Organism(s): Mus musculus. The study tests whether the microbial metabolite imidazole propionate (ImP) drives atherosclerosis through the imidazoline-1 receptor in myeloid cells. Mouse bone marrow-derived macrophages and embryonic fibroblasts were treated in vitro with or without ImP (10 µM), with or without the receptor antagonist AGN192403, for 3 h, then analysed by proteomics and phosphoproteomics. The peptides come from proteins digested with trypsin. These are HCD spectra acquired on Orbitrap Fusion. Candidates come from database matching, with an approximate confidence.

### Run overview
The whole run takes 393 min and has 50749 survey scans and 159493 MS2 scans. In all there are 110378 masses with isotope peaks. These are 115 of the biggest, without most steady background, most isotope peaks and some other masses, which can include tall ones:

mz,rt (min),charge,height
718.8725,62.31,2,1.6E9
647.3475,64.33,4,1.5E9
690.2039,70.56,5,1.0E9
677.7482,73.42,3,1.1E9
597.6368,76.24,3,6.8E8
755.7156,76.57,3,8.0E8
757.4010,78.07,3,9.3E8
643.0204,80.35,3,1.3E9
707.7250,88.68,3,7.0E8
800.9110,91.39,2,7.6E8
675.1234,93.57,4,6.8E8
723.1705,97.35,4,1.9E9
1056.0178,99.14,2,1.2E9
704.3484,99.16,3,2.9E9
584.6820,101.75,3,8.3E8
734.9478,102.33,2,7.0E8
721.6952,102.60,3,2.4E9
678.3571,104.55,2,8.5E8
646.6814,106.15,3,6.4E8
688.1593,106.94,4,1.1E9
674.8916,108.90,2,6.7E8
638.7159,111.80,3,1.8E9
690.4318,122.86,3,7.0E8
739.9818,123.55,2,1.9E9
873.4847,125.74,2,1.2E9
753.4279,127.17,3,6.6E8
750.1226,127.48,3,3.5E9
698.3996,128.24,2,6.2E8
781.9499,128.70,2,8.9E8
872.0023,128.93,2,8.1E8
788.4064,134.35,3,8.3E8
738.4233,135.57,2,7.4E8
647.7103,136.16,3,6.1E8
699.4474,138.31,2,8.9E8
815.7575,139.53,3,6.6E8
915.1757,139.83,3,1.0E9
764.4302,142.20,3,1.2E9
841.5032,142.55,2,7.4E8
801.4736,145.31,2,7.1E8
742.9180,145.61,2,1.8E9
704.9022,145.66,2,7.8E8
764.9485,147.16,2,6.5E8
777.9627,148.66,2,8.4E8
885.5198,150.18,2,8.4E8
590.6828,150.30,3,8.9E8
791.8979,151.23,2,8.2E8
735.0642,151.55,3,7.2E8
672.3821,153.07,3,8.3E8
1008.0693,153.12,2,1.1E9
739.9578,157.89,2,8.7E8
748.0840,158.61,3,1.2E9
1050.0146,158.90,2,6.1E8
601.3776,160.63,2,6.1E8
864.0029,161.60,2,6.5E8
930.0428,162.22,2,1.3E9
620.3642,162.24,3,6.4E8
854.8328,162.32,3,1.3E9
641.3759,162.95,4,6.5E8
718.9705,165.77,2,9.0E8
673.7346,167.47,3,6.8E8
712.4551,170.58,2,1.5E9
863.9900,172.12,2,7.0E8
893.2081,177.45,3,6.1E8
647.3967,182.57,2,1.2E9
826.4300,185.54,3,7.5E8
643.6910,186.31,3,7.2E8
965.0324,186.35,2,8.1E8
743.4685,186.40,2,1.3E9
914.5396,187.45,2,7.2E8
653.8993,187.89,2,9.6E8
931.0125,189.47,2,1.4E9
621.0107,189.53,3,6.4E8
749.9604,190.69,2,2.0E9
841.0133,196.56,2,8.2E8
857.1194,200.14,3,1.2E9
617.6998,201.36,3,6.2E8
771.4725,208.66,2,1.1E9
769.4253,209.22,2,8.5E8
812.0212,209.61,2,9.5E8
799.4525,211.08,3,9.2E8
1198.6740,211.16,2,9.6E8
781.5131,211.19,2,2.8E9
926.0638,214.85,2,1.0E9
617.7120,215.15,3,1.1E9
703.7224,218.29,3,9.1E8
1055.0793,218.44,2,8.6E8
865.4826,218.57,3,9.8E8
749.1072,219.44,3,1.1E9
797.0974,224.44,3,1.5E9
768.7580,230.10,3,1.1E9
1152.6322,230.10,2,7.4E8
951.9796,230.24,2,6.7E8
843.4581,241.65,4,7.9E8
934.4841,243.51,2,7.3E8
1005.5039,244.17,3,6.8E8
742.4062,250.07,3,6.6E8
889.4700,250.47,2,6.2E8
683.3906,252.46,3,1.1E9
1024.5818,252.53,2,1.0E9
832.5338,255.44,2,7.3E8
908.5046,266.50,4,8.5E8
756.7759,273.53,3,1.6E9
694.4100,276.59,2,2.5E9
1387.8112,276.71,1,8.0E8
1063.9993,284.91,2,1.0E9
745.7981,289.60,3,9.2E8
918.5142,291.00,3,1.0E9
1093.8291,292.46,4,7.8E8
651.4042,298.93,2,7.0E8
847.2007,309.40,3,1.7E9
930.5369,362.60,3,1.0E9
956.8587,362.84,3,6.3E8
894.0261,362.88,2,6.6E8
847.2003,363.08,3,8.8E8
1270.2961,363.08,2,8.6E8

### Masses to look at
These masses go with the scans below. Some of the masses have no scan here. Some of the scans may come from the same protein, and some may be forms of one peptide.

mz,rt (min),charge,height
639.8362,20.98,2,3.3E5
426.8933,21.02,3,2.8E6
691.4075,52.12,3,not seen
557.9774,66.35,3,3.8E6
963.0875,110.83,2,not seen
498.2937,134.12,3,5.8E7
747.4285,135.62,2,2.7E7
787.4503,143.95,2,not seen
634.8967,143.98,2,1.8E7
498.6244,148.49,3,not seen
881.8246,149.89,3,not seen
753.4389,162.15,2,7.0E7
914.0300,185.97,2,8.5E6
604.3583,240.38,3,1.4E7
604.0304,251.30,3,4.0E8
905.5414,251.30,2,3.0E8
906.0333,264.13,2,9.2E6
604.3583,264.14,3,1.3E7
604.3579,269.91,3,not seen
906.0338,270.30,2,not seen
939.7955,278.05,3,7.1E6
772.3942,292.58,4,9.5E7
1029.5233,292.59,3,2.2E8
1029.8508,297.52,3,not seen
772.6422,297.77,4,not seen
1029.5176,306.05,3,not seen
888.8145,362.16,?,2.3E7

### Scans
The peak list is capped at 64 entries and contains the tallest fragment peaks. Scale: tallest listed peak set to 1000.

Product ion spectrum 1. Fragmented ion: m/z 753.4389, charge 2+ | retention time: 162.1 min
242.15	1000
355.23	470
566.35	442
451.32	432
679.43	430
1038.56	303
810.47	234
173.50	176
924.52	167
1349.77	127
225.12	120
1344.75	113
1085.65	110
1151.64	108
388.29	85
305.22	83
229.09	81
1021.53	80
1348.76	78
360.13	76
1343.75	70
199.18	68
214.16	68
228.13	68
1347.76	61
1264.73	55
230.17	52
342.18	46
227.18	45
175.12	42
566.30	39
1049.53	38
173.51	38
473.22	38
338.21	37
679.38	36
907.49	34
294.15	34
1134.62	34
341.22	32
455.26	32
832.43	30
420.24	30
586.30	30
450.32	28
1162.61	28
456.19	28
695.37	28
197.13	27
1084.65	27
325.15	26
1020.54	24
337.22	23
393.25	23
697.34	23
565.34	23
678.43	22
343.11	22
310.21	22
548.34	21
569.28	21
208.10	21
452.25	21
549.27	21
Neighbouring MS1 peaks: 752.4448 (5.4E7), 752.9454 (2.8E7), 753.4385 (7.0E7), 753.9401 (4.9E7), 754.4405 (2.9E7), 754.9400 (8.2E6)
Explained peaks: 199.18: LI-CO internal; 214.16: a2; 225.12: b2-NH3; 227.18: LI internal; 228.13: IN internal; 229.09: NN internal; 242.15: b2; 305.22: tag ion; 337.22: b3-H2O; 338.21: b3-NH3; 341.22: LIN internal; 342.18: INN internal; 355.23: b3; 360.13: NNM internal; 451.32: y1; 455.26: LINN internal; 473.22: INNM internal; 548.34: y2-H2O; 566.35: y2; 679.38: b6-NH3; 679.43: y3; 810.47: y4; 907.49: y5-NH3; 924.52: y5; 1020.54: y6-H2O; 1021.53: y6-NH3; 1038.56: y6; 1134.62: y7-NH3; 1151.64: y7; 1264.73: y8
Possible peptides:
1. IQLINNMLDK[+304.2071] (confidence 99%)
From: Phosphoglycerate kinase 1 (Pgk1, P09411)

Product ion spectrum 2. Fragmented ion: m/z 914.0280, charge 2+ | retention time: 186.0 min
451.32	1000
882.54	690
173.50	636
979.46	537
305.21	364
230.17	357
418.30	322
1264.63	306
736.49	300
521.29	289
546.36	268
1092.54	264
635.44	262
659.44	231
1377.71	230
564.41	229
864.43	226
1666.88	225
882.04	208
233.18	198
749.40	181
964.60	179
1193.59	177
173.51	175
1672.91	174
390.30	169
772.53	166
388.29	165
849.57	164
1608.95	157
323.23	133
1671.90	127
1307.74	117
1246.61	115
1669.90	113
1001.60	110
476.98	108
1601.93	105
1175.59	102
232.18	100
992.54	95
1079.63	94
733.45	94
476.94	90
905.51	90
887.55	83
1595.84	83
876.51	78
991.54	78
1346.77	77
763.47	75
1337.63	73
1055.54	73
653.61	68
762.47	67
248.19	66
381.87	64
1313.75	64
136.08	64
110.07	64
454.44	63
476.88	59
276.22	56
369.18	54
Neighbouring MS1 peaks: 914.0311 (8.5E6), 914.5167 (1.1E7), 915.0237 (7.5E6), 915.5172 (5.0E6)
Explained peaks: 305.21: tag ion; 390.30: a1; 418.30: b1; 451.32: y1; 546.36: b2; 659.44: b3; 762.47: y4-CH4SO; 772.53: b4; 876.51: y5-CH4SO; 882.04: precursor-CH4SO++; 887.55: b5; 905.51: precursor-NH3++; 991.54: y6-CH4SO; 992.54: y6-CH4SO M+1; 1001.60: b6; 1055.54: y6
Possible peptides:
1. [+304.2071]-IQLIN[+0.9840]NM[+15.9949]LDK[+304.2071] (confidence 90%)
2. [+304.2071]-IQLINN[+0.9840]M[+15.9949]LDK[+304.2071] (confidence 5%)
From: Phosphoglycerate kinase 1 (Pgk1, P09411)

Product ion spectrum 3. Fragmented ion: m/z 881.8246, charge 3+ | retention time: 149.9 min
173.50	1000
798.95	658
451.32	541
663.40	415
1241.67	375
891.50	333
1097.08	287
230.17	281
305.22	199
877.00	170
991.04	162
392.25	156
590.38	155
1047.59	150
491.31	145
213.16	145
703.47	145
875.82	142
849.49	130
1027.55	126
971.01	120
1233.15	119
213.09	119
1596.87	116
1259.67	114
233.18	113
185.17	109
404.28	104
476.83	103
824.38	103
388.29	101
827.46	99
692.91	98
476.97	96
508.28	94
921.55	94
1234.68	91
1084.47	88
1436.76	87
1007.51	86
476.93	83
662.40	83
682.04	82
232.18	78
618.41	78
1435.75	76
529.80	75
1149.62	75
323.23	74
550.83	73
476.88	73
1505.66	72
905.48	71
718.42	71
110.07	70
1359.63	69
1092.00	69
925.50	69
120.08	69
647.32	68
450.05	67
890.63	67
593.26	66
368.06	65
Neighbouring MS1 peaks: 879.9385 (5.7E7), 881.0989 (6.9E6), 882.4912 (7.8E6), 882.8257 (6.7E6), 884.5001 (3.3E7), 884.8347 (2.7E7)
Explained peaks: 110.07: imm H; 185.17: VL-CO internal; 213.09: PD internal; 213.16: VL internal; 305.22: tag ion; 392.25: b1; 451.32: y1; 491.31: b2; 529.80: b7++; 590.38: b3; 663.40: y3; 692.91: b10++; 703.47: b4; 798.95: b12++; 827.46: b13++; 875.82: precursor-H2O+++; 877.00: b14++; 891.50: y5; 905.48: y14++; 921.55: b6; 971.01: y15++; 991.04: b16++; 1027.55: y16++; 1047.59: y7; 1097.08: b18++; 1259.67: y9
Possible peptides:
1. [+304.2071]-SVVLMSHLGRPDGVPMPDK[+304.2071] (confidence 99%)
From: Phosphoglycerate kinase 1 (Pgk1, P09411)

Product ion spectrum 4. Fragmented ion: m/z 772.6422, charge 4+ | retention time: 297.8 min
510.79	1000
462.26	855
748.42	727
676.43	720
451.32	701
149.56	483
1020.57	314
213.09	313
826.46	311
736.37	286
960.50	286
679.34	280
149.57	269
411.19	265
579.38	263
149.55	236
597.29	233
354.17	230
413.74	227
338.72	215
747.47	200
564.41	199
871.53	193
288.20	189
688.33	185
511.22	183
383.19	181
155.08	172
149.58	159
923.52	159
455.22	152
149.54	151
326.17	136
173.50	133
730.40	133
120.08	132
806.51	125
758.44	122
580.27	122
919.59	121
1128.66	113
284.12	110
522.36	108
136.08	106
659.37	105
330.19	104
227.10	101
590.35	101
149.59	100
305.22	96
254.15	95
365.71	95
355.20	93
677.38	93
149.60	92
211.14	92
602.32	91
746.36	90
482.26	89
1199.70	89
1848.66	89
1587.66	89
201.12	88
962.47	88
Explained peaks: 288.20: y2; 305.22: tag ion; 580.27: b2; 679.34: b3; 736.37: b4; 758.44: y6; 871.53: y7; 962.47: b6; 1128.66: y10; 1199.70: y11
Possible peptides:
1. [+304.2071]-DC[+57.0215]VGPEVENAC[+57.0215]ANPAAGTVILLEN[+0.9840]LR (confidence 85%)
2. other (confidence 15%)
From: Phosphoglycerate kinase 1 (Pgk1, P09411)

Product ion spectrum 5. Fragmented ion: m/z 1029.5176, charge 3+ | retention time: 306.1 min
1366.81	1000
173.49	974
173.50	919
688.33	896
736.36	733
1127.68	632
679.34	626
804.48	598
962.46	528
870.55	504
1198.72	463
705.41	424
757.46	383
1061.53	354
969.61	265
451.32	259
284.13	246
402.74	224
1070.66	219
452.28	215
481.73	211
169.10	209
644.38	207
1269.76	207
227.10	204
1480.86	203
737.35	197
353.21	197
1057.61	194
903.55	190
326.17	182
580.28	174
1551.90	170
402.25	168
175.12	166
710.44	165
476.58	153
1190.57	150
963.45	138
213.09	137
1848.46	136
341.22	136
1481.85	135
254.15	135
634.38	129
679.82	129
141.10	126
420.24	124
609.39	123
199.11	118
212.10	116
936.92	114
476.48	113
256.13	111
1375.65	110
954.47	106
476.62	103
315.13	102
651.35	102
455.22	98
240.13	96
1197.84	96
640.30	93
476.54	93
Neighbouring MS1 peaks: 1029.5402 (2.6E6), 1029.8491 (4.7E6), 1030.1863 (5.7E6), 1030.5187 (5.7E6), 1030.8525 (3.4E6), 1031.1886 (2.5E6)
Relative to scan 4, this peptide measures about 1.01 Da lighter. Recurring here: that scan's b2, b3, b4 and b6. Moved by the same mass: that scan's y10 to 1127.68, y11 to 1198.72.
Explained peaks: 141.10: PA-CO internal; 169.10: PA internal; 175.12: y1; 199.11: PE-CO internal; 212.10: NP internal; 227.10: PE internal; 240.13: PAA internal; 254.15: VGP internal; 284.13: GPE internal; 315.13: ENA internal; 326.17: PEV internal; 402.25: y3; 420.24: b1; 455.22: PEVE internal; 580.28: b2; 640.30: PEVENA internal; 644.38: y5; 651.35: a3; 679.34: b3; 736.36: b4; 757.46: y6; 870.55: y7; 962.46: b6; 969.61: y8; 1061.53: b7; 1070.66: y9; 1127.68: y10; 1190.57: b8; 1198.72: y11; 1269.76: y12; 1366.81: y13; 1375.65: b10; 1480.86: y14; 1551.90: y15
Possible peptides:
1. [+304.2071]-DC[+57.0215]VGPEVENAC[+57.0215]ANPAAGTVILLENLR (confidence 90%)
From: Phosphoglycerate kinase 1 (Pgk1, P09411)

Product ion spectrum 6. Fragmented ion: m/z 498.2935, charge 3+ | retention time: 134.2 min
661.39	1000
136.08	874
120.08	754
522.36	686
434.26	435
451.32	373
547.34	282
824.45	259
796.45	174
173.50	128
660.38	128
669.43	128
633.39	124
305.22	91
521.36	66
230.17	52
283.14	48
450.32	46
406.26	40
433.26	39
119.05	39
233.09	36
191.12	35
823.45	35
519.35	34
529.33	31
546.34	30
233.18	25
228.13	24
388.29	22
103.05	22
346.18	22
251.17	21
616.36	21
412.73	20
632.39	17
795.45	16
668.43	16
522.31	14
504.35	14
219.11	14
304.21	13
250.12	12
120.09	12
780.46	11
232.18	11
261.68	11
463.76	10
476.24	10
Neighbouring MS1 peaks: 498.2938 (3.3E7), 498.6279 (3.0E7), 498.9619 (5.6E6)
Explained peaks: 120.08: imm F; 136.08: imm Y; 191.12: FA-CO internal; 219.11: FA internal; 228.13: LN internal; 261.68: y2++; 305.22: tag ion; 406.26: a1; 434.26: b1; 451.32: y1; 504.35: y2-H2O; 519.35: a2; 522.36: y2; 529.33: b2-H2O; 547.34: b2; 633.39: a3; 661.39: b3; 669.43: y3; 796.45: a4; 824.45: b4
Possible peptides:
1. [+304.2071]-ELNYFAK[+304.2071] (confidence 99%)
From: Phosphoglycerate kinase 1 (Pgk1, P09411)

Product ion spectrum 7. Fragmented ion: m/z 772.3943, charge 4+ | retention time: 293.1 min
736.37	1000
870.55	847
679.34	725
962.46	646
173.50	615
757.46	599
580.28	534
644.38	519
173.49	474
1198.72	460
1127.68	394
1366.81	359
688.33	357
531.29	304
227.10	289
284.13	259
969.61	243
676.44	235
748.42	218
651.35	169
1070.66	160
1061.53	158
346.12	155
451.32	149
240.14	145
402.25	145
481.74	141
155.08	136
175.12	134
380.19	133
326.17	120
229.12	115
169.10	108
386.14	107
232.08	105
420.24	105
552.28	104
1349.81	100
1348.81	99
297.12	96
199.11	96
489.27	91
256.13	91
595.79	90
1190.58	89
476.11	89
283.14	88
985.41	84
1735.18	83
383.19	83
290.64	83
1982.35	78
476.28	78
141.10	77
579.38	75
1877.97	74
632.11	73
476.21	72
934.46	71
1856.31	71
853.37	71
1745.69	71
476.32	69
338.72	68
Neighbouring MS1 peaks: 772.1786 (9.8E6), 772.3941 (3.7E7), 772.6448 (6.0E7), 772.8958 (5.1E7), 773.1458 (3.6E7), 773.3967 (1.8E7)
The same neutral mass as scan 5, at another charge, but 13 min earlier. Shared peaks include that scan's y5, y6, y7, y8, y9, y10, y11 and y13.
Explained peaks: 141.10: PA-CO internal; 155.08: GP internal; 169.10: PA internal; 175.12: y1; 199.11: PE-CO internal; 227.10: PE internal; 229.12: EV internal; 232.08: AC[+57.0215] internal; 240.14: PAA internal; 283.14: ANP internal; 284.13: GPE internal; 326.17: PEV internal; 346.12: NAC[+57.0215] internal; 383.19: VGPE internal; 402.25: y3; 420.24: b1; 531.29: y4; 552.28: a2; 580.28: b2; 644.38: y5; 651.35: a3; 679.34: b3; 736.37: b4; 757.46: y6; 870.55: y7; 934.46: a6; 962.46: b6; 969.61: y8; 1061.53: b7; 1070.66: y9; 1127.68: y10; 1190.58: b8; 1198.72: y11; 1348.81: y13-H2O; 1349.81: y13-H2O M+1; 1366.81: y13
Possible peptides:
1. [+304.2071]-DC[+57.0215]VGPEVENAC[+57.0215]ANPAAGTVILLENLR (confidence 99%)
From: Phosphoglycerate kinase 1 (Pgk1, P09411)

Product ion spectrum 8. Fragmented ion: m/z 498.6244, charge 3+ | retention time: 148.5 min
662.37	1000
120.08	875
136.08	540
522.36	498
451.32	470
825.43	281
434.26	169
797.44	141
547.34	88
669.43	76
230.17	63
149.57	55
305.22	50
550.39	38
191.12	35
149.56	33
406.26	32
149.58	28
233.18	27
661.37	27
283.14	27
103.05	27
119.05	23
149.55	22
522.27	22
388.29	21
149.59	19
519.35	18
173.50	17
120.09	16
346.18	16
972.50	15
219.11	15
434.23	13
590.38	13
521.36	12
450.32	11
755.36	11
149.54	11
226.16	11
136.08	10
Against scan 6, this peptide measures about 0.99 Da heavier. Recurring here: scan 6's b1, b2, y1, y2 and y3. Shifted by that mass: that scan's b3 to 662.37, b4 to 825.43.
Explained peaks: 120.08: imm F; 136.08: imm Y; 191.12: FA-CO internal; 219.11: FA internal; 226.16: y1++; 305.22: tag ion; 406.26: a1; 434.26: b1; 451.32: y1; 519.35: a2; 522.36: y2; 547.34: b2; 662.37: b3; 669.43: y3; 797.44: a4; 825.43: b4; 972.50: b5
Possible peptides:
1. [+304.2071]-ELN[+0.9840]YFAK[+304.2071] (confidence 90%)
From: Phosphoglycerate kinase 1 (Pgk1, P09411)

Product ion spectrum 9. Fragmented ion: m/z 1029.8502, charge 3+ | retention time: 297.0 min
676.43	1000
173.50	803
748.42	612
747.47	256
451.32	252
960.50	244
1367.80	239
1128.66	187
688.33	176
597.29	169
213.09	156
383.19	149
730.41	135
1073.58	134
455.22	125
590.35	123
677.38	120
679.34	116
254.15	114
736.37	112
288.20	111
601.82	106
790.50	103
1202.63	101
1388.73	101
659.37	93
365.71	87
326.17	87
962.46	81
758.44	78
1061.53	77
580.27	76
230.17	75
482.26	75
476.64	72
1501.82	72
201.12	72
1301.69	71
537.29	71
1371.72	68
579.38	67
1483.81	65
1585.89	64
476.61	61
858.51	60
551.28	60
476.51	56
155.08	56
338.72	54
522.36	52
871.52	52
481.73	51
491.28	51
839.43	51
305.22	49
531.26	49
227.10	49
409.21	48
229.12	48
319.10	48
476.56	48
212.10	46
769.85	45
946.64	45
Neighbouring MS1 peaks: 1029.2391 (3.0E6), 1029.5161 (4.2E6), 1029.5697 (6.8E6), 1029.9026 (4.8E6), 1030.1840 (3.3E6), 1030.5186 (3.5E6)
Same neutral mass as scan 4, in a different charge state. Recurring here: that scan's b2, b3, b4, b6, y2, y6, y7 and y10.
Explained peaks: 288.20: y2; 305.22: tag ion; 580.27: b2; 679.34: b3; 736.37: b4; 758.44: y6; 871.52: y7; 962.46: b6; 1061.53: b7; 1128.66: y10; 1367.80: y13
Possible peptides:
1. [+304.2071]-DC[+57.0215]VGPEVENAC[+57.0215]ANPAAGTVILLEN[+0.9840]LR (confidence 80%)
2. other (confidence 20%)
From: Phosphoglycerate kinase 1 (Pgk1, P09411), if the peptide is right

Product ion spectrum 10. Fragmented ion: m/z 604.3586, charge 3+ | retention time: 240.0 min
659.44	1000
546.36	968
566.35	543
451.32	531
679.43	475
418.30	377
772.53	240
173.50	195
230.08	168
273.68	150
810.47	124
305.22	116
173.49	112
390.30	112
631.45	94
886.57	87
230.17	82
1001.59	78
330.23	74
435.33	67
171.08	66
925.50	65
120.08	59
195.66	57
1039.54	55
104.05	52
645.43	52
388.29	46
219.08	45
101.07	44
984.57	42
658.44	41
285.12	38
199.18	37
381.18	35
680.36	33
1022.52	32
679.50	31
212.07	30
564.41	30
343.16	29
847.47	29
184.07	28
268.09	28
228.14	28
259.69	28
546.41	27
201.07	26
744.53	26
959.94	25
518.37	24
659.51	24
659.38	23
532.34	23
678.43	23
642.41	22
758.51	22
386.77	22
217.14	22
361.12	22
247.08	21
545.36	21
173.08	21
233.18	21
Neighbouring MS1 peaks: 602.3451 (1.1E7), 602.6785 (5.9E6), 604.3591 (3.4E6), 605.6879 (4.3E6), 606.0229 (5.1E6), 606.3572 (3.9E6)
Compared with scan 2, this peptide measures about 15.99 Da lighter. Recurring here: that scan's b1, b2, b3, b4, b6 and y1. Shifted by that mass: scan 2's y6 to 1039.54.
Explained peaks: 101.07: imm Q; 104.05: imm M; 219.08: N[+0.9840]M-CO internal; 228.14: IN internal; 230.08: NN[+0.9840] internal; 247.08: N[+0.9840]M internal; 305.22: tag ion; 343.16: INN[+0.9840] internal; 361.12: NN[+0.9840]M internal; 390.30: a1; 418.30: b1; 451.32: y1; 518.37: a2; 546.36: b2; 566.35: y2; 631.45: a3; 642.41: b3-NH3; 659.44: b3; 679.43: y3; 744.53: a4; 772.53: b4; 810.47: y4; 886.57: b5; 925.50: y5; 984.57: b6-NH3; 1001.59: b6; 1022.52: y6-NH3; 1039.54: y6
Possible peptides:
1. [+304.2071]-IQLINN[+0.9840]MLDK[+304.2071] (confidence 99%)
From: Phosphoglycerate kinase 1 (Pgk1, P09411)

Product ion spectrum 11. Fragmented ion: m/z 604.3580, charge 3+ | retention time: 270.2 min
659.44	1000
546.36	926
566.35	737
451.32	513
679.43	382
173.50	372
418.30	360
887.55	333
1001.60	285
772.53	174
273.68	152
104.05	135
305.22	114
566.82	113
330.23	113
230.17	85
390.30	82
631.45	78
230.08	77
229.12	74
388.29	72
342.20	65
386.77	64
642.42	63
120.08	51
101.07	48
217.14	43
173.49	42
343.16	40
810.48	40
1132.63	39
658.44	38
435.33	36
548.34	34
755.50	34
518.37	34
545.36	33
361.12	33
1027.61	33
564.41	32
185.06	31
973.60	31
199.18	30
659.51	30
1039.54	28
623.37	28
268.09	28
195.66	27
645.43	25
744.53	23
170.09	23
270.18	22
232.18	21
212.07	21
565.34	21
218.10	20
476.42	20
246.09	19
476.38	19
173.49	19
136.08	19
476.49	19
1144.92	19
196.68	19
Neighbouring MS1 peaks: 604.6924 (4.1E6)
Same precursor as scan 10, but 30 min later. A modification may sit on another residue here, which would move the fragments between the two sites. Recurring here: scan 10's b3, b4, b6, y1, y2, y3, y4 and y6.
Explained peaks: 101.07: imm Q; 104.05: imm M; 218.10: NM-CO internal; 229.12: IN[+0.9840] internal; 230.08: N[+0.9840]N internal; 246.09: NM internal; 305.22: tag ion; 342.20: LIN[+0.9840] internal; 343.16: IN[+0.9840]N internal; 361.12: N[+0.9840]NM internal; 390.30: a1; 418.30: b1; 451.32: y1; 518.37: a2; 546.36: b2; 548.34: y2-H2O; 566.35: y2; 631.45: a3; 642.42: b3-NH3; 659.44: b3; 679.43: y3; 744.53: a4; 755.50: b4-NH3; 772.53: b4; 810.48: y4; 887.55: b5; 973.60: a6; 1001.60: b6; 1039.54: y6; 1132.63: b7
Possible peptides:
1. [+304.2071]-IQLIN[+0.9840]NMLDK[+304.2071] (confidence 98%)
From: Phosphoglycerate kinase 1 (Pgk1, P09411)

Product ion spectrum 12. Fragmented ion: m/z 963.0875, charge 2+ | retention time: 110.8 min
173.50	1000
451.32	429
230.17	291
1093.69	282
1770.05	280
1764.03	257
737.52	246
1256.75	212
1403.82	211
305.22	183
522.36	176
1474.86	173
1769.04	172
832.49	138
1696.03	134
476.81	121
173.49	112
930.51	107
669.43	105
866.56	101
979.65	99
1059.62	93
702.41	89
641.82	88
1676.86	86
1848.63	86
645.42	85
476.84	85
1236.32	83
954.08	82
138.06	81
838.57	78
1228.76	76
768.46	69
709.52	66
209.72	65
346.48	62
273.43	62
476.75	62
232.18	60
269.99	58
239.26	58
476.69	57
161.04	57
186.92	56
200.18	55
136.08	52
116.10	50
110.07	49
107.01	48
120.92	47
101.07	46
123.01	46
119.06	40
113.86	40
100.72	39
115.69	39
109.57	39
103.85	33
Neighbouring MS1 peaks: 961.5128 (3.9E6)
Against scan 6, this peptide measures about 432.30 Da heavier. Recurring here: scan 6's y1, y2 and y3. Shifted by that mass: scan 6's b1 to 866.56 (b2 here), b2 to 979.65 (b3 here), b3 to 1093.69 (b4 here), b4 to 1256.75 (b5 here).
Explained peaks: 136.08: imm Y; 305.22: tag ion; 451.32: y1; 522.36: y2; 669.43: y3; 702.41: b6++; 709.52: a1; 737.52: b1; 832.49: y4; 838.57: a2; 866.56: b2; 954.08: precursor-H2O++; 979.65: b3; 1059.62: y6; 1093.69: b4; 1228.76: a5; 1256.75: b5; 1403.82: b6; 1474.86: b7
Possible peptides:
1. [+304.2071]-K[+304.2071]ELNYFAK[+304.2071] (confidence 99%)
From: Phosphoglycerate kinase 1 (Pgk1, P09411)

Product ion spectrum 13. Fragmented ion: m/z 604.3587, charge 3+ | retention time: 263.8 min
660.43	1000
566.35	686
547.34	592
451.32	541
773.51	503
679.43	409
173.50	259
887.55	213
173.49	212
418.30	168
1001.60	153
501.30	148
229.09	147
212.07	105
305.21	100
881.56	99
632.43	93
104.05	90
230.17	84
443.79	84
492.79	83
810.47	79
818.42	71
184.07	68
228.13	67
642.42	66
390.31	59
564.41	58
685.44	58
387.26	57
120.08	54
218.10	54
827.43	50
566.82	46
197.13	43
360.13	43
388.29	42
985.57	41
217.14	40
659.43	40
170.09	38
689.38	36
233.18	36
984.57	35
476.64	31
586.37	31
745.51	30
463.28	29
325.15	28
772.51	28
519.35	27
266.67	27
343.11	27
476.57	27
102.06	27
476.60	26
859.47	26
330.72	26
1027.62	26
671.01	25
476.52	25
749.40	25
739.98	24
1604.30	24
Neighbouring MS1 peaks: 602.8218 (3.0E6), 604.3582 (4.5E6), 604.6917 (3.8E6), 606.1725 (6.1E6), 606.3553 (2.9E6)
The same precursor as scan 10, but 24 min later. A modification may sit on another residue here, which would move the fragments between the two sites. Shared peaks include that scan's b1, b6, y1, y2, y3 and y4.
Explained peaks: 104.05: imm M; 228.13: IN internal; 229.09: NN internal; 305.21: tag ion; 360.13: NNM internal; 390.31: a1; 418.30: b1; 451.32: y1; 519.35: a2; 547.34: b2; 566.35: y2; 632.43: a3; 642.42: b3-H2O; 660.43: b3; 679.43: y3; 745.51: a4; 773.51: b4; 810.47: y4; 887.55: b5; 984.57: b6-NH3; 985.57: b6-NH3 M+1; 1001.60: b6
Possible peptides:
1. [+304.2071]-IQ[+0.9840]LINNMLDK[+304.2071] (confidence 99%)
From: Phosphoglycerate kinase 1 (Pgk1, P09411)

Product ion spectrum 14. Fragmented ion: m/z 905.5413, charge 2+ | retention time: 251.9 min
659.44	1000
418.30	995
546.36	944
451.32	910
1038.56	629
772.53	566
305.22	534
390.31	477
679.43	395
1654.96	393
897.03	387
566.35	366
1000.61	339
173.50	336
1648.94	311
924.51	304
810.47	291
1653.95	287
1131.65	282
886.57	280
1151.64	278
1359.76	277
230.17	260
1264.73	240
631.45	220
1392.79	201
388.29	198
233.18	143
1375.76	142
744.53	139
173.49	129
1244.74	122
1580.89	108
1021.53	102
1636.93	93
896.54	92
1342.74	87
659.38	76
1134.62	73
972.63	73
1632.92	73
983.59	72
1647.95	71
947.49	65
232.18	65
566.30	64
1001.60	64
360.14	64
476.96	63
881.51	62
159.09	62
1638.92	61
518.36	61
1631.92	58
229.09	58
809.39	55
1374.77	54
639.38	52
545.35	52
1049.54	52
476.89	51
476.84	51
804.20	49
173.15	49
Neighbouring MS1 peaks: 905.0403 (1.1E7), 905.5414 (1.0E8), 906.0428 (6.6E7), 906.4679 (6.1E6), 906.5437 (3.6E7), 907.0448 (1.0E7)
Against scan 1, the neutral mass is about 304.20 Da heavier. Shared peaks include scan 1's y1, y2, y3, y4, y5, y6, y7 and y8. Moved by the same mass: that scan's b2 to 546.36, b3 to 659.44.
Explained peaks: 229.09: NN internal; 305.22: tag ion; 360.14: NNM internal; 390.31: a1; 418.30: b1; 451.32: y1; 518.36: a2; 546.36: b2; 566.35: y2; 631.45: a3; 659.44: b3; 679.43: y3; 744.53: a4; 772.53: b4; 810.47: y4; 886.57: b5; 896.54: precursor-H2O++; 897.03: precursor-NH3++; 924.51: y5; 983.59: b6-NH3; 1000.61: b6; 1021.53: y6-NH3; 1038.56: y6; 1131.65: b7; 1134.62: y7-NH3; 1151.64: y7; 1244.74: b8; 1264.73: y8; 1342.74: b9-NH3; 1359.76: b9; 1374.77: y9-H2O; 1375.76: y9-NH3; 1392.79: y9
Possible peptides:
1. [+304.2071]-IQLINNMLDK[+304.2071] (confidence 99%)
From: Phosphoglycerate kinase 1 (Pgk1, P09411)

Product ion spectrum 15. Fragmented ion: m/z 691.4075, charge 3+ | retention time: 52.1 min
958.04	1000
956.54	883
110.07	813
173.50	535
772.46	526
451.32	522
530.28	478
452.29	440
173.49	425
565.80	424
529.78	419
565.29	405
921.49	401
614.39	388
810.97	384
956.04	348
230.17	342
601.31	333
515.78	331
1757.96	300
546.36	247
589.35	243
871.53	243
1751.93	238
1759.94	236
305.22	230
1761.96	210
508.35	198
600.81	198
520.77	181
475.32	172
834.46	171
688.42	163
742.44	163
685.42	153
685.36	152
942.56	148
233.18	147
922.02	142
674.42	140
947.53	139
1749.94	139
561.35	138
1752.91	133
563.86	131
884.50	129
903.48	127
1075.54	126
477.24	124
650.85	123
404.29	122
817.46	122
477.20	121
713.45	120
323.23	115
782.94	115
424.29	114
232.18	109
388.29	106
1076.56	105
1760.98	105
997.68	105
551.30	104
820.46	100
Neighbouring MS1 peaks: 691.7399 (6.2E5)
Explained peaks: 110.07: imm H; 305.22: tag ion; 424.29: a1; 451.32: y1; 452.29: b1; 508.35: y2; 561.35: a2; 563.86: y5++; 589.35: b2; 688.42: b3; 742.44: y8++; 782.94: b8++; 810.97: y9++; 817.46: b4; 997.68: y4; 1075.54: b6
Possible peptides:
1. [+304.2071]-FHVEEEGK[+304.2071]GK[+304.2071] (confidence 90%)
From: Phosphoglycerate kinase 1 (Pgk1, P09411) (or a close relative)
Apparently also in the isolation window: [+304.2071]-VAAQC[+57.0215]SHAAVSAYK[+304.2071]/3 at m/z 691.05, with 475.32: b2; 546.36: b3; 614.39: y2; 674.42: b4; 685.42: y3; 772.46: y4; 834.46: b5; 871.53: y5; 921.49: b6; 942.56: y6

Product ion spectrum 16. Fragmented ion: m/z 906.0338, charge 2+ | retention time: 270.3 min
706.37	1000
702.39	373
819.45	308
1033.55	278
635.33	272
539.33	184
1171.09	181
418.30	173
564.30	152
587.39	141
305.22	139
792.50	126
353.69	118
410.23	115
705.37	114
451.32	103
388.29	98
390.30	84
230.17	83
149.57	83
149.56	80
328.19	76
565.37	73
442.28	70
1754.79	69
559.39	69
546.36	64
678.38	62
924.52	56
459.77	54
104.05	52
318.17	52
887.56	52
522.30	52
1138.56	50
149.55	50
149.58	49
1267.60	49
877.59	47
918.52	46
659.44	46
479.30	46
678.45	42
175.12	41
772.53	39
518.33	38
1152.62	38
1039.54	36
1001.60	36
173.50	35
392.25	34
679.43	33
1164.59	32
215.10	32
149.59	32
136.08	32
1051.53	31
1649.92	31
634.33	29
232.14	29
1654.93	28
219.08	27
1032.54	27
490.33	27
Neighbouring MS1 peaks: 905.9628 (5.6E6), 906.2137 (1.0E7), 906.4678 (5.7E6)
The same neutral mass as scan 11, in a different charge state and at about the same time. Recurring here: scan 11's b2, b3, b4, b5, b6, y1, y3 and y6.
Explained peaks: 104.05: imm M; 305.22: tag ion; 390.30: a1; 418.30: b1; 451.32: y1; 546.36: b2; 659.44: b3; 679.43: y3; 772.53: b4; 887.56: b5; 924.52: y5; 1001.60: b6; 1039.54: y6; 1152.62: y7
Possible peptides:
1. [+304.2071]-IQLIN[+0.9840]NMLDK[+304.2071] (confidence 90%)
From: Phosphoglycerate kinase 1 (Pgk1, P09411)

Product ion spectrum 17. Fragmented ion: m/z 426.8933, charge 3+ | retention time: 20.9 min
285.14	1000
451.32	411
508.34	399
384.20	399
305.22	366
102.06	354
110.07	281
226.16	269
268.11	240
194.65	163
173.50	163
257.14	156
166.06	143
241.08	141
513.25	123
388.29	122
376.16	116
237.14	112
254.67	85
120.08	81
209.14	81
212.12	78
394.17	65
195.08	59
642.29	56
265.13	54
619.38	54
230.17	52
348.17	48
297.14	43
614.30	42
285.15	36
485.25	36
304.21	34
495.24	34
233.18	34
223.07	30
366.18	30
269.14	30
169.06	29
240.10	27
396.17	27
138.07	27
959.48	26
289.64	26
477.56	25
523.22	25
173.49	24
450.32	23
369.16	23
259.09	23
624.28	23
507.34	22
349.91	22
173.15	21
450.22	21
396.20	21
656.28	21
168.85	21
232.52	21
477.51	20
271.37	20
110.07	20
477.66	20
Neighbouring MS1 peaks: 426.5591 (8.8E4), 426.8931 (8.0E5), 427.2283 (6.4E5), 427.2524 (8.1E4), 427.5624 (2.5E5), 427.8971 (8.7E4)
Explained peaks: 102.06: imm E; 110.07: imm H; 120.08: imm F; 209.14: HV-CO internal; 226.16: y1++; 237.14: HV internal; 241.08: EE-H2O internal; 254.67: y2++; 257.14: a2; 259.09: EE internal; 285.14: b2; 305.22: tag ion; 384.20: b3; 451.32: y1; 485.25: a4; 495.24: b4-H2O; 508.34: y2; 513.25: b4; 614.30: a5; 619.38: y3-H2O; 624.28: b5-H2O; 642.29: b5
Possible peptides:
1. FHVEEEGK[+304.2071] (confidence 99%)
From: Phosphoglycerate kinase 1 (Pgk1, P09411) (or a close relative)

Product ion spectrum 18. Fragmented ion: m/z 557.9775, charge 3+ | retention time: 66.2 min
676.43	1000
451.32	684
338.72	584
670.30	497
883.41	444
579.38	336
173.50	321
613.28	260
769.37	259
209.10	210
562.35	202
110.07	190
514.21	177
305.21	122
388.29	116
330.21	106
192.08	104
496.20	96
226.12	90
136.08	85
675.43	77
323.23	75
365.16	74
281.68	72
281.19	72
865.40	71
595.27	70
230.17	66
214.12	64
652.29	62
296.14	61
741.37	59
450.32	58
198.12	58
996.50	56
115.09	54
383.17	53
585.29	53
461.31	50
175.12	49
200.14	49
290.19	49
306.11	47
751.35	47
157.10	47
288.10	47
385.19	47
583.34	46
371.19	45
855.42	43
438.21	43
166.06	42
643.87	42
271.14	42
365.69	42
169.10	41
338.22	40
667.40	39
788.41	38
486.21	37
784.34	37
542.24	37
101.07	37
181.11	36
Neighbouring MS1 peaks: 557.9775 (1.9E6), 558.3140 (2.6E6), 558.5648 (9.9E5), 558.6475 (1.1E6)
Explained peaks: 101.07: imm Q; 110.07: imm H; 157.10: VG internal; 181.11: a2; 198.12: PQ-CO internal; 209.10: b2; 214.12: VN internal; 226.12: PQ internal; 271.14: GVN internal; 281.68: y2-NH3++; 288.10: SSM-H2O internal; 290.19: y2++; 296.14: b3; 305.21: tag ion; 306.11: SSM internal; 330.21: y3-NH3++; 338.72: y3++; 365.16: b4-H2O; 383.17: b4; 385.19: b8++; 451.32: y1; 486.21: a5; 496.20: b5-H2O; 514.21: b5; 562.35: y2-NH3; 579.38: y2; 585.29: a6; 595.27: b6-H2O; 613.28: b6; 652.29: b7-H2O; 670.30: b7; 676.43: y3; 741.37: a8; 751.35: b8-H2O; 769.37: b8; 855.42: a9; 865.40: b9-H2O; 883.41: b9; 996.50: b10
Possible peptides:
1. AHSSMVGVNLPQK[+304.2071] (confidence 99%)
From: Phosphoglycerate kinase 1 (Pgk1, P09411)

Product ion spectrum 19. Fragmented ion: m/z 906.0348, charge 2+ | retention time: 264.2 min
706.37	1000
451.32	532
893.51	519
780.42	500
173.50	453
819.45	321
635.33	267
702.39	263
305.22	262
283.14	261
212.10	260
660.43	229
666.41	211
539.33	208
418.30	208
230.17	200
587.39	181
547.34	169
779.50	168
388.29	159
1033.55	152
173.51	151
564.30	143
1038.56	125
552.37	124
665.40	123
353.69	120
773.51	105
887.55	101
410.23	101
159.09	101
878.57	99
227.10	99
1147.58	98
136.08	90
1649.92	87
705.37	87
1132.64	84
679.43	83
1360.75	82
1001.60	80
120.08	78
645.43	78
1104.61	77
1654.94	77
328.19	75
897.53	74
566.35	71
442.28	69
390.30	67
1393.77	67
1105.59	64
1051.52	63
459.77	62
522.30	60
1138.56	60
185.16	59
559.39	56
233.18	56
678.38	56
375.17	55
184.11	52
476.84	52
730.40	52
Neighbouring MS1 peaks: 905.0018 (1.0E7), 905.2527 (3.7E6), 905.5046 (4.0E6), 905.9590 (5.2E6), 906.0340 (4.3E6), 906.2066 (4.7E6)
Same neutral mass as scan 13, at another charge and at about the same time. Shared peaks include that scan's b2, b3, b4, b5, b6, y1, y2 and y3.
Explained peaks: 305.22: tag ion; 390.30: a1; 418.30: b1; 451.32: y1; 547.34: b2; 566.35: y2; 660.43: b3; 679.43: y3; 773.51: b4; 887.55: b5; 897.53: precursor-NH3++; 1001.60: b6; 1038.56: y6; 1132.64: b7; 1360.75: b9; 1393.77: y9
Possible peptides:
1. [+304.2071]-IQ[+0.9840]LINNMLDK[+304.2071] (confidence 99%)
From: Phosphoglycerate kinase 1 (Pgk1, P09411)

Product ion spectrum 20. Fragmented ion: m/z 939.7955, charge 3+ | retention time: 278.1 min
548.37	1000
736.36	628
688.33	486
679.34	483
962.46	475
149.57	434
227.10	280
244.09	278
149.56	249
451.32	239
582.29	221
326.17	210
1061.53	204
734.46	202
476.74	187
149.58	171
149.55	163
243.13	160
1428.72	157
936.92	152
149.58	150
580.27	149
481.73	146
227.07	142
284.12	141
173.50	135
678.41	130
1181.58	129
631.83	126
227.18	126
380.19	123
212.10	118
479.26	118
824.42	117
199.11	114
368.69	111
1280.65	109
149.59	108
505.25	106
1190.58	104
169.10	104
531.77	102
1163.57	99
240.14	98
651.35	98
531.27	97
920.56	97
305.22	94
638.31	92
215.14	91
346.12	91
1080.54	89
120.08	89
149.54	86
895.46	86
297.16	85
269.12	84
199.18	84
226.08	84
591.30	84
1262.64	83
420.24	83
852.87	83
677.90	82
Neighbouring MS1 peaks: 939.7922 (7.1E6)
Relative to scan 5, this peptide measures about 269.17 Da lighter. Shared peaks include scan 5's b1, b2, b3, b4, b6, b7 and b8.
Explained peaks: 240.14: PAA internal; 244.09: y2-H2O; 284.12: GPE internal; 297.16: PAAG internal; 305.22: tag ion; 326.17: PEV internal; 346.12: NAC[+57.0215] internal; 420.24: b1; 580.27: b2; 651.35: a3; 679.34: b3; 736.36: b4; 962.46: b6; 1061.53: b7; 1190.58: b8
Possible peptides:
1. [+304.2071]-DC[+57.0215]VGPEVENAC[+57.0215]ANPAAGTVILLEN (confidence 90%)
From: Phosphoglycerate kinase 1 (Pgk1, P09411)

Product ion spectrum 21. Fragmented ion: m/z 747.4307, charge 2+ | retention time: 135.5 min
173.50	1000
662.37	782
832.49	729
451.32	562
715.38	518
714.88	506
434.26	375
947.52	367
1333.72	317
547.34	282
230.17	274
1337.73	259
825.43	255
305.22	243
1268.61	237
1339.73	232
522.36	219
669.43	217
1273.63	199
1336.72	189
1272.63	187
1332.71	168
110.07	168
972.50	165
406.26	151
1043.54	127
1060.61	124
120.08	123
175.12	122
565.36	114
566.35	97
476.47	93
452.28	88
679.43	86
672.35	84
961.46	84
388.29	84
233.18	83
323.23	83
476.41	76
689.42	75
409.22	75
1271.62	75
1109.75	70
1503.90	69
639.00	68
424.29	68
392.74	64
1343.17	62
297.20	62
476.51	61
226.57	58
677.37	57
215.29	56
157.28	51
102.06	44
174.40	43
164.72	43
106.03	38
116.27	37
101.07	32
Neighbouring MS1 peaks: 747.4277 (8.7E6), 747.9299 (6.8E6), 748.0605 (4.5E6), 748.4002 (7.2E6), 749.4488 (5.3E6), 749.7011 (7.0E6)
The same neutral mass as scan 8, in a different charge state, but 13 min earlier. The peaks in common include scan 8's b1, b2, b3, b4, b5, y1, y2 and y3.
Explained peaks: 102.06: imm E; 120.08: imm F; 305.22: tag ion; 406.26: a1; 434.26: b1; 451.32: y1; 522.36: y2; 547.34: b2; 662.37: b3; 669.43: y3; 825.43: b4; 832.49: y4; 947.52: y5; 972.50: b5; 1043.54: b6; 1060.61: y6
Possible peptides:
1. [+304.2071]-ELN[+0.9840]YFAK[+304.2071] (confidence 99%)
From: Phosphoglycerate kinase 1 (Pgk1, P09411)

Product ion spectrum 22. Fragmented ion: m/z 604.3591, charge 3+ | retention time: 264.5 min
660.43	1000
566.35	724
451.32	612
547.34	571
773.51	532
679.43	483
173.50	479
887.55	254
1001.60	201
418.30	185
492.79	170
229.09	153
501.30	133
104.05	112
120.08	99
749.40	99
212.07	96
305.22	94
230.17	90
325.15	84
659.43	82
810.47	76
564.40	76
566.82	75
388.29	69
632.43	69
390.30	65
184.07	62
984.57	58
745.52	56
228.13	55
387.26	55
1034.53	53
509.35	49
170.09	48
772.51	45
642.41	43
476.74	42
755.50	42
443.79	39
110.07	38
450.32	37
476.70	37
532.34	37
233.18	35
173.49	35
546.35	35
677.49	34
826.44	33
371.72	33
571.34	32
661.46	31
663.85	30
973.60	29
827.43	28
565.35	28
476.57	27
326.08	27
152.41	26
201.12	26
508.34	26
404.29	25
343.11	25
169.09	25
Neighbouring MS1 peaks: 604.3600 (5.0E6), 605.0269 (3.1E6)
The same neutral mass as scan 19, in a different charge state and at about the same time. The peaks in common include scan 19's b2, b3, b4, b5, b6, y1, y2 and y3.
Explained peaks: 104.05: imm M; 228.13: IN internal; 229.09: NN internal; 305.22: tag ion; 390.30: a1; 418.30: b1; 451.32: y1; 547.34: b2; 566.35: y2; 632.43: a3; 642.41: b3-H2O; 660.43: b3; 679.43: y3; 745.52: a4; 755.50: b4-H2O; 773.51: b4; 810.47: y4; 887.55: b5; 973.60: a6; 984.57: b6-NH3; 1001.60: b6
Possible peptides:
1. [+304.2071]-IQ[+0.9840]LINNMLDK[+304.2071] (confidence 99%)
From: Phosphoglycerate kinase 1 (Pgk1, P09411)

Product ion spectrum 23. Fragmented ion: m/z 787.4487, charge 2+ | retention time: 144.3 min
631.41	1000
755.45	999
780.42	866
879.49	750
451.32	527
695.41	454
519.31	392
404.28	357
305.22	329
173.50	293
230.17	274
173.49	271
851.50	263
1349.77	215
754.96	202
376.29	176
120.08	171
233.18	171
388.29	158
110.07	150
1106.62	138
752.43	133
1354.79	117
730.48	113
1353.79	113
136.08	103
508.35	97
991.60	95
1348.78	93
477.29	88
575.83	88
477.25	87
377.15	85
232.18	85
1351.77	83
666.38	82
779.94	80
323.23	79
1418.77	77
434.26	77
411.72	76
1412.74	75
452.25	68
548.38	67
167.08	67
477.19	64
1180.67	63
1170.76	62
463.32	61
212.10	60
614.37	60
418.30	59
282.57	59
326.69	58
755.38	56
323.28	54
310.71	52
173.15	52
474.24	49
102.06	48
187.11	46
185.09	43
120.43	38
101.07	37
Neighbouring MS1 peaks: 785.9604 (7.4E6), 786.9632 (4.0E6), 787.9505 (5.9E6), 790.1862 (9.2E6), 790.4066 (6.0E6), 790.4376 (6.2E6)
Explained peaks: 120.08: imm F; 305.22: tag ion; 376.29: a1; 377.15: DFN internal; 404.28: b1; 451.32: y1; 519.31: b2; 631.41: y3-CH4SO; 666.38: b3; 695.41: y3; 730.48: y4-CH4SO; 752.43: a4; 755.45: precursor-CH4SO++; 780.42: b4; 851.50: a5; 879.49: b5; 991.60: y6-CH4SO; 1106.62: y7-CH4SO
Possible peptides:
1. [+304.2071]-VDFNVPM[+15.9949]K[+304.2071] (confidence 99%)
From: Phosphoglycerate kinase 1 (Pgk1, P09411) (or a close relative)

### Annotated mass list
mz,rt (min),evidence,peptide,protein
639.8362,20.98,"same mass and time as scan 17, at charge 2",FHVEEEGK[+304.2071],Pgk1 (or a close relative)
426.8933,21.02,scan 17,FHVEEEGK[+304.2071],Pgk1 (or a close relative)
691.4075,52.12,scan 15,[+304.2071]-FHVEEEGK[+304.2071]GK[+304.2071],Pgk1 (or a close relative)
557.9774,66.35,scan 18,AHSSMVGVNLPQK[+304.2071],Pgk1
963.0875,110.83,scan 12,[+304.2071]-K[+304.2071]ELNYFAK[+304.2071],Pgk1
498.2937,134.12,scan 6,[+304.2071]-ELNYFAK[+304.2071],Pgk1
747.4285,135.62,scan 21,[+304.2071]-ELN[+0.9840]YFAK[+304.2071],Pgk1
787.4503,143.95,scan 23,[+304.2071]-VDFNVPM[+15.9949]K[+304.2071],Pgk1 (or a close relative)
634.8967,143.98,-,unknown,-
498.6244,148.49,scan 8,[+304.2071]-ELN[+0.9840]YFAK[+304.2071],Pgk1
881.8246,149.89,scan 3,[+304.2071]-SVVLMSHLGRPDGVPMPDK[+304.2071],Pgk1
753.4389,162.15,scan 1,IQLINNMLDK[+304.2071],Pgk1
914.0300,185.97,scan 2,[+304.2071]-IQLIN[+0.9840]NM[+15.9949]LDK[+304.2071] (site uncertain),Pgk1
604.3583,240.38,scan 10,[+304.2071]-IQLINN[+0.9840]MLDK[+304.2071],Pgk1
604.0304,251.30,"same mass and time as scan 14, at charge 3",[+304.2071]-IQLINNMLDK[+304.2071],Pgk1
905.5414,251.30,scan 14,[+304.2071]-IQLINNMLDK[+304.2071],Pgk1
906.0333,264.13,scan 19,[+304.2071]-IQ[+0.9840]LINNMLDK[+304.2071],Pgk1
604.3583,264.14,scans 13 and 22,[+304.2071]-IQ[+0.9840]LINNMLDK[+304.2071],Pgk1
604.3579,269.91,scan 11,[+304.2071]-IQLIN[+0.9840]NMLDK[+304.2071],Pgk1
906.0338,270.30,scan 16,[+304.2071]-IQLIN[+0.9840]NMLDK[+304.2071],Pgk1
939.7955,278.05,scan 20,[+304.2071]-DC[+57.0215]VGPEVENAC[+57.0215]ANPAAGTVILLEN,Pgk1
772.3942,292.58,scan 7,[+304.2071]-DC[+57.0215]VGPEVENAC[+57.0215]ANPAAGTVILLENLR,Pgk1
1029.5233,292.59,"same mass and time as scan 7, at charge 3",[+304.2071]-DC[+57.0215]VGPEVENAC[+57.0215]ANPAAGTVILLENLR,Pgk1
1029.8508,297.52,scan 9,[+304.2071]-DC[+57.0215]VGPEVENAC[+57.0215]ANPAAGTVILLEN[+0.9840]LR (uncertain),"Pgk1, if the peptide is right"
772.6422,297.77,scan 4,[+304.2071]-DC[+57.0215]VGPEVENAC[+57.0215]ANPAAGTVILLEN[+0.9840]LR,Pgk1
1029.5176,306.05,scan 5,[+304.2071]-DC[+57.0215]VGPEVENAC[+57.0215]ANPAAGTVILLENLR,Pgk1
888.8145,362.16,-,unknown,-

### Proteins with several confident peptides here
- Scans 1, 2, 3, 4, 5, 6, 7, 8, 10, 11, 12, 13, 14, 15, 16, 17, 18, 19, 20, 21, 22 and 23: 10 peptides of Phosphoglycerate kinase 1 (Pgk1, P09411). These scans cover residues 23-30, 57-75, 98-133, 172-184, 192-199 and 221-230 of its 417 residues. 3 of the peptides could also come from a close relative. Scan 9 may belong here too.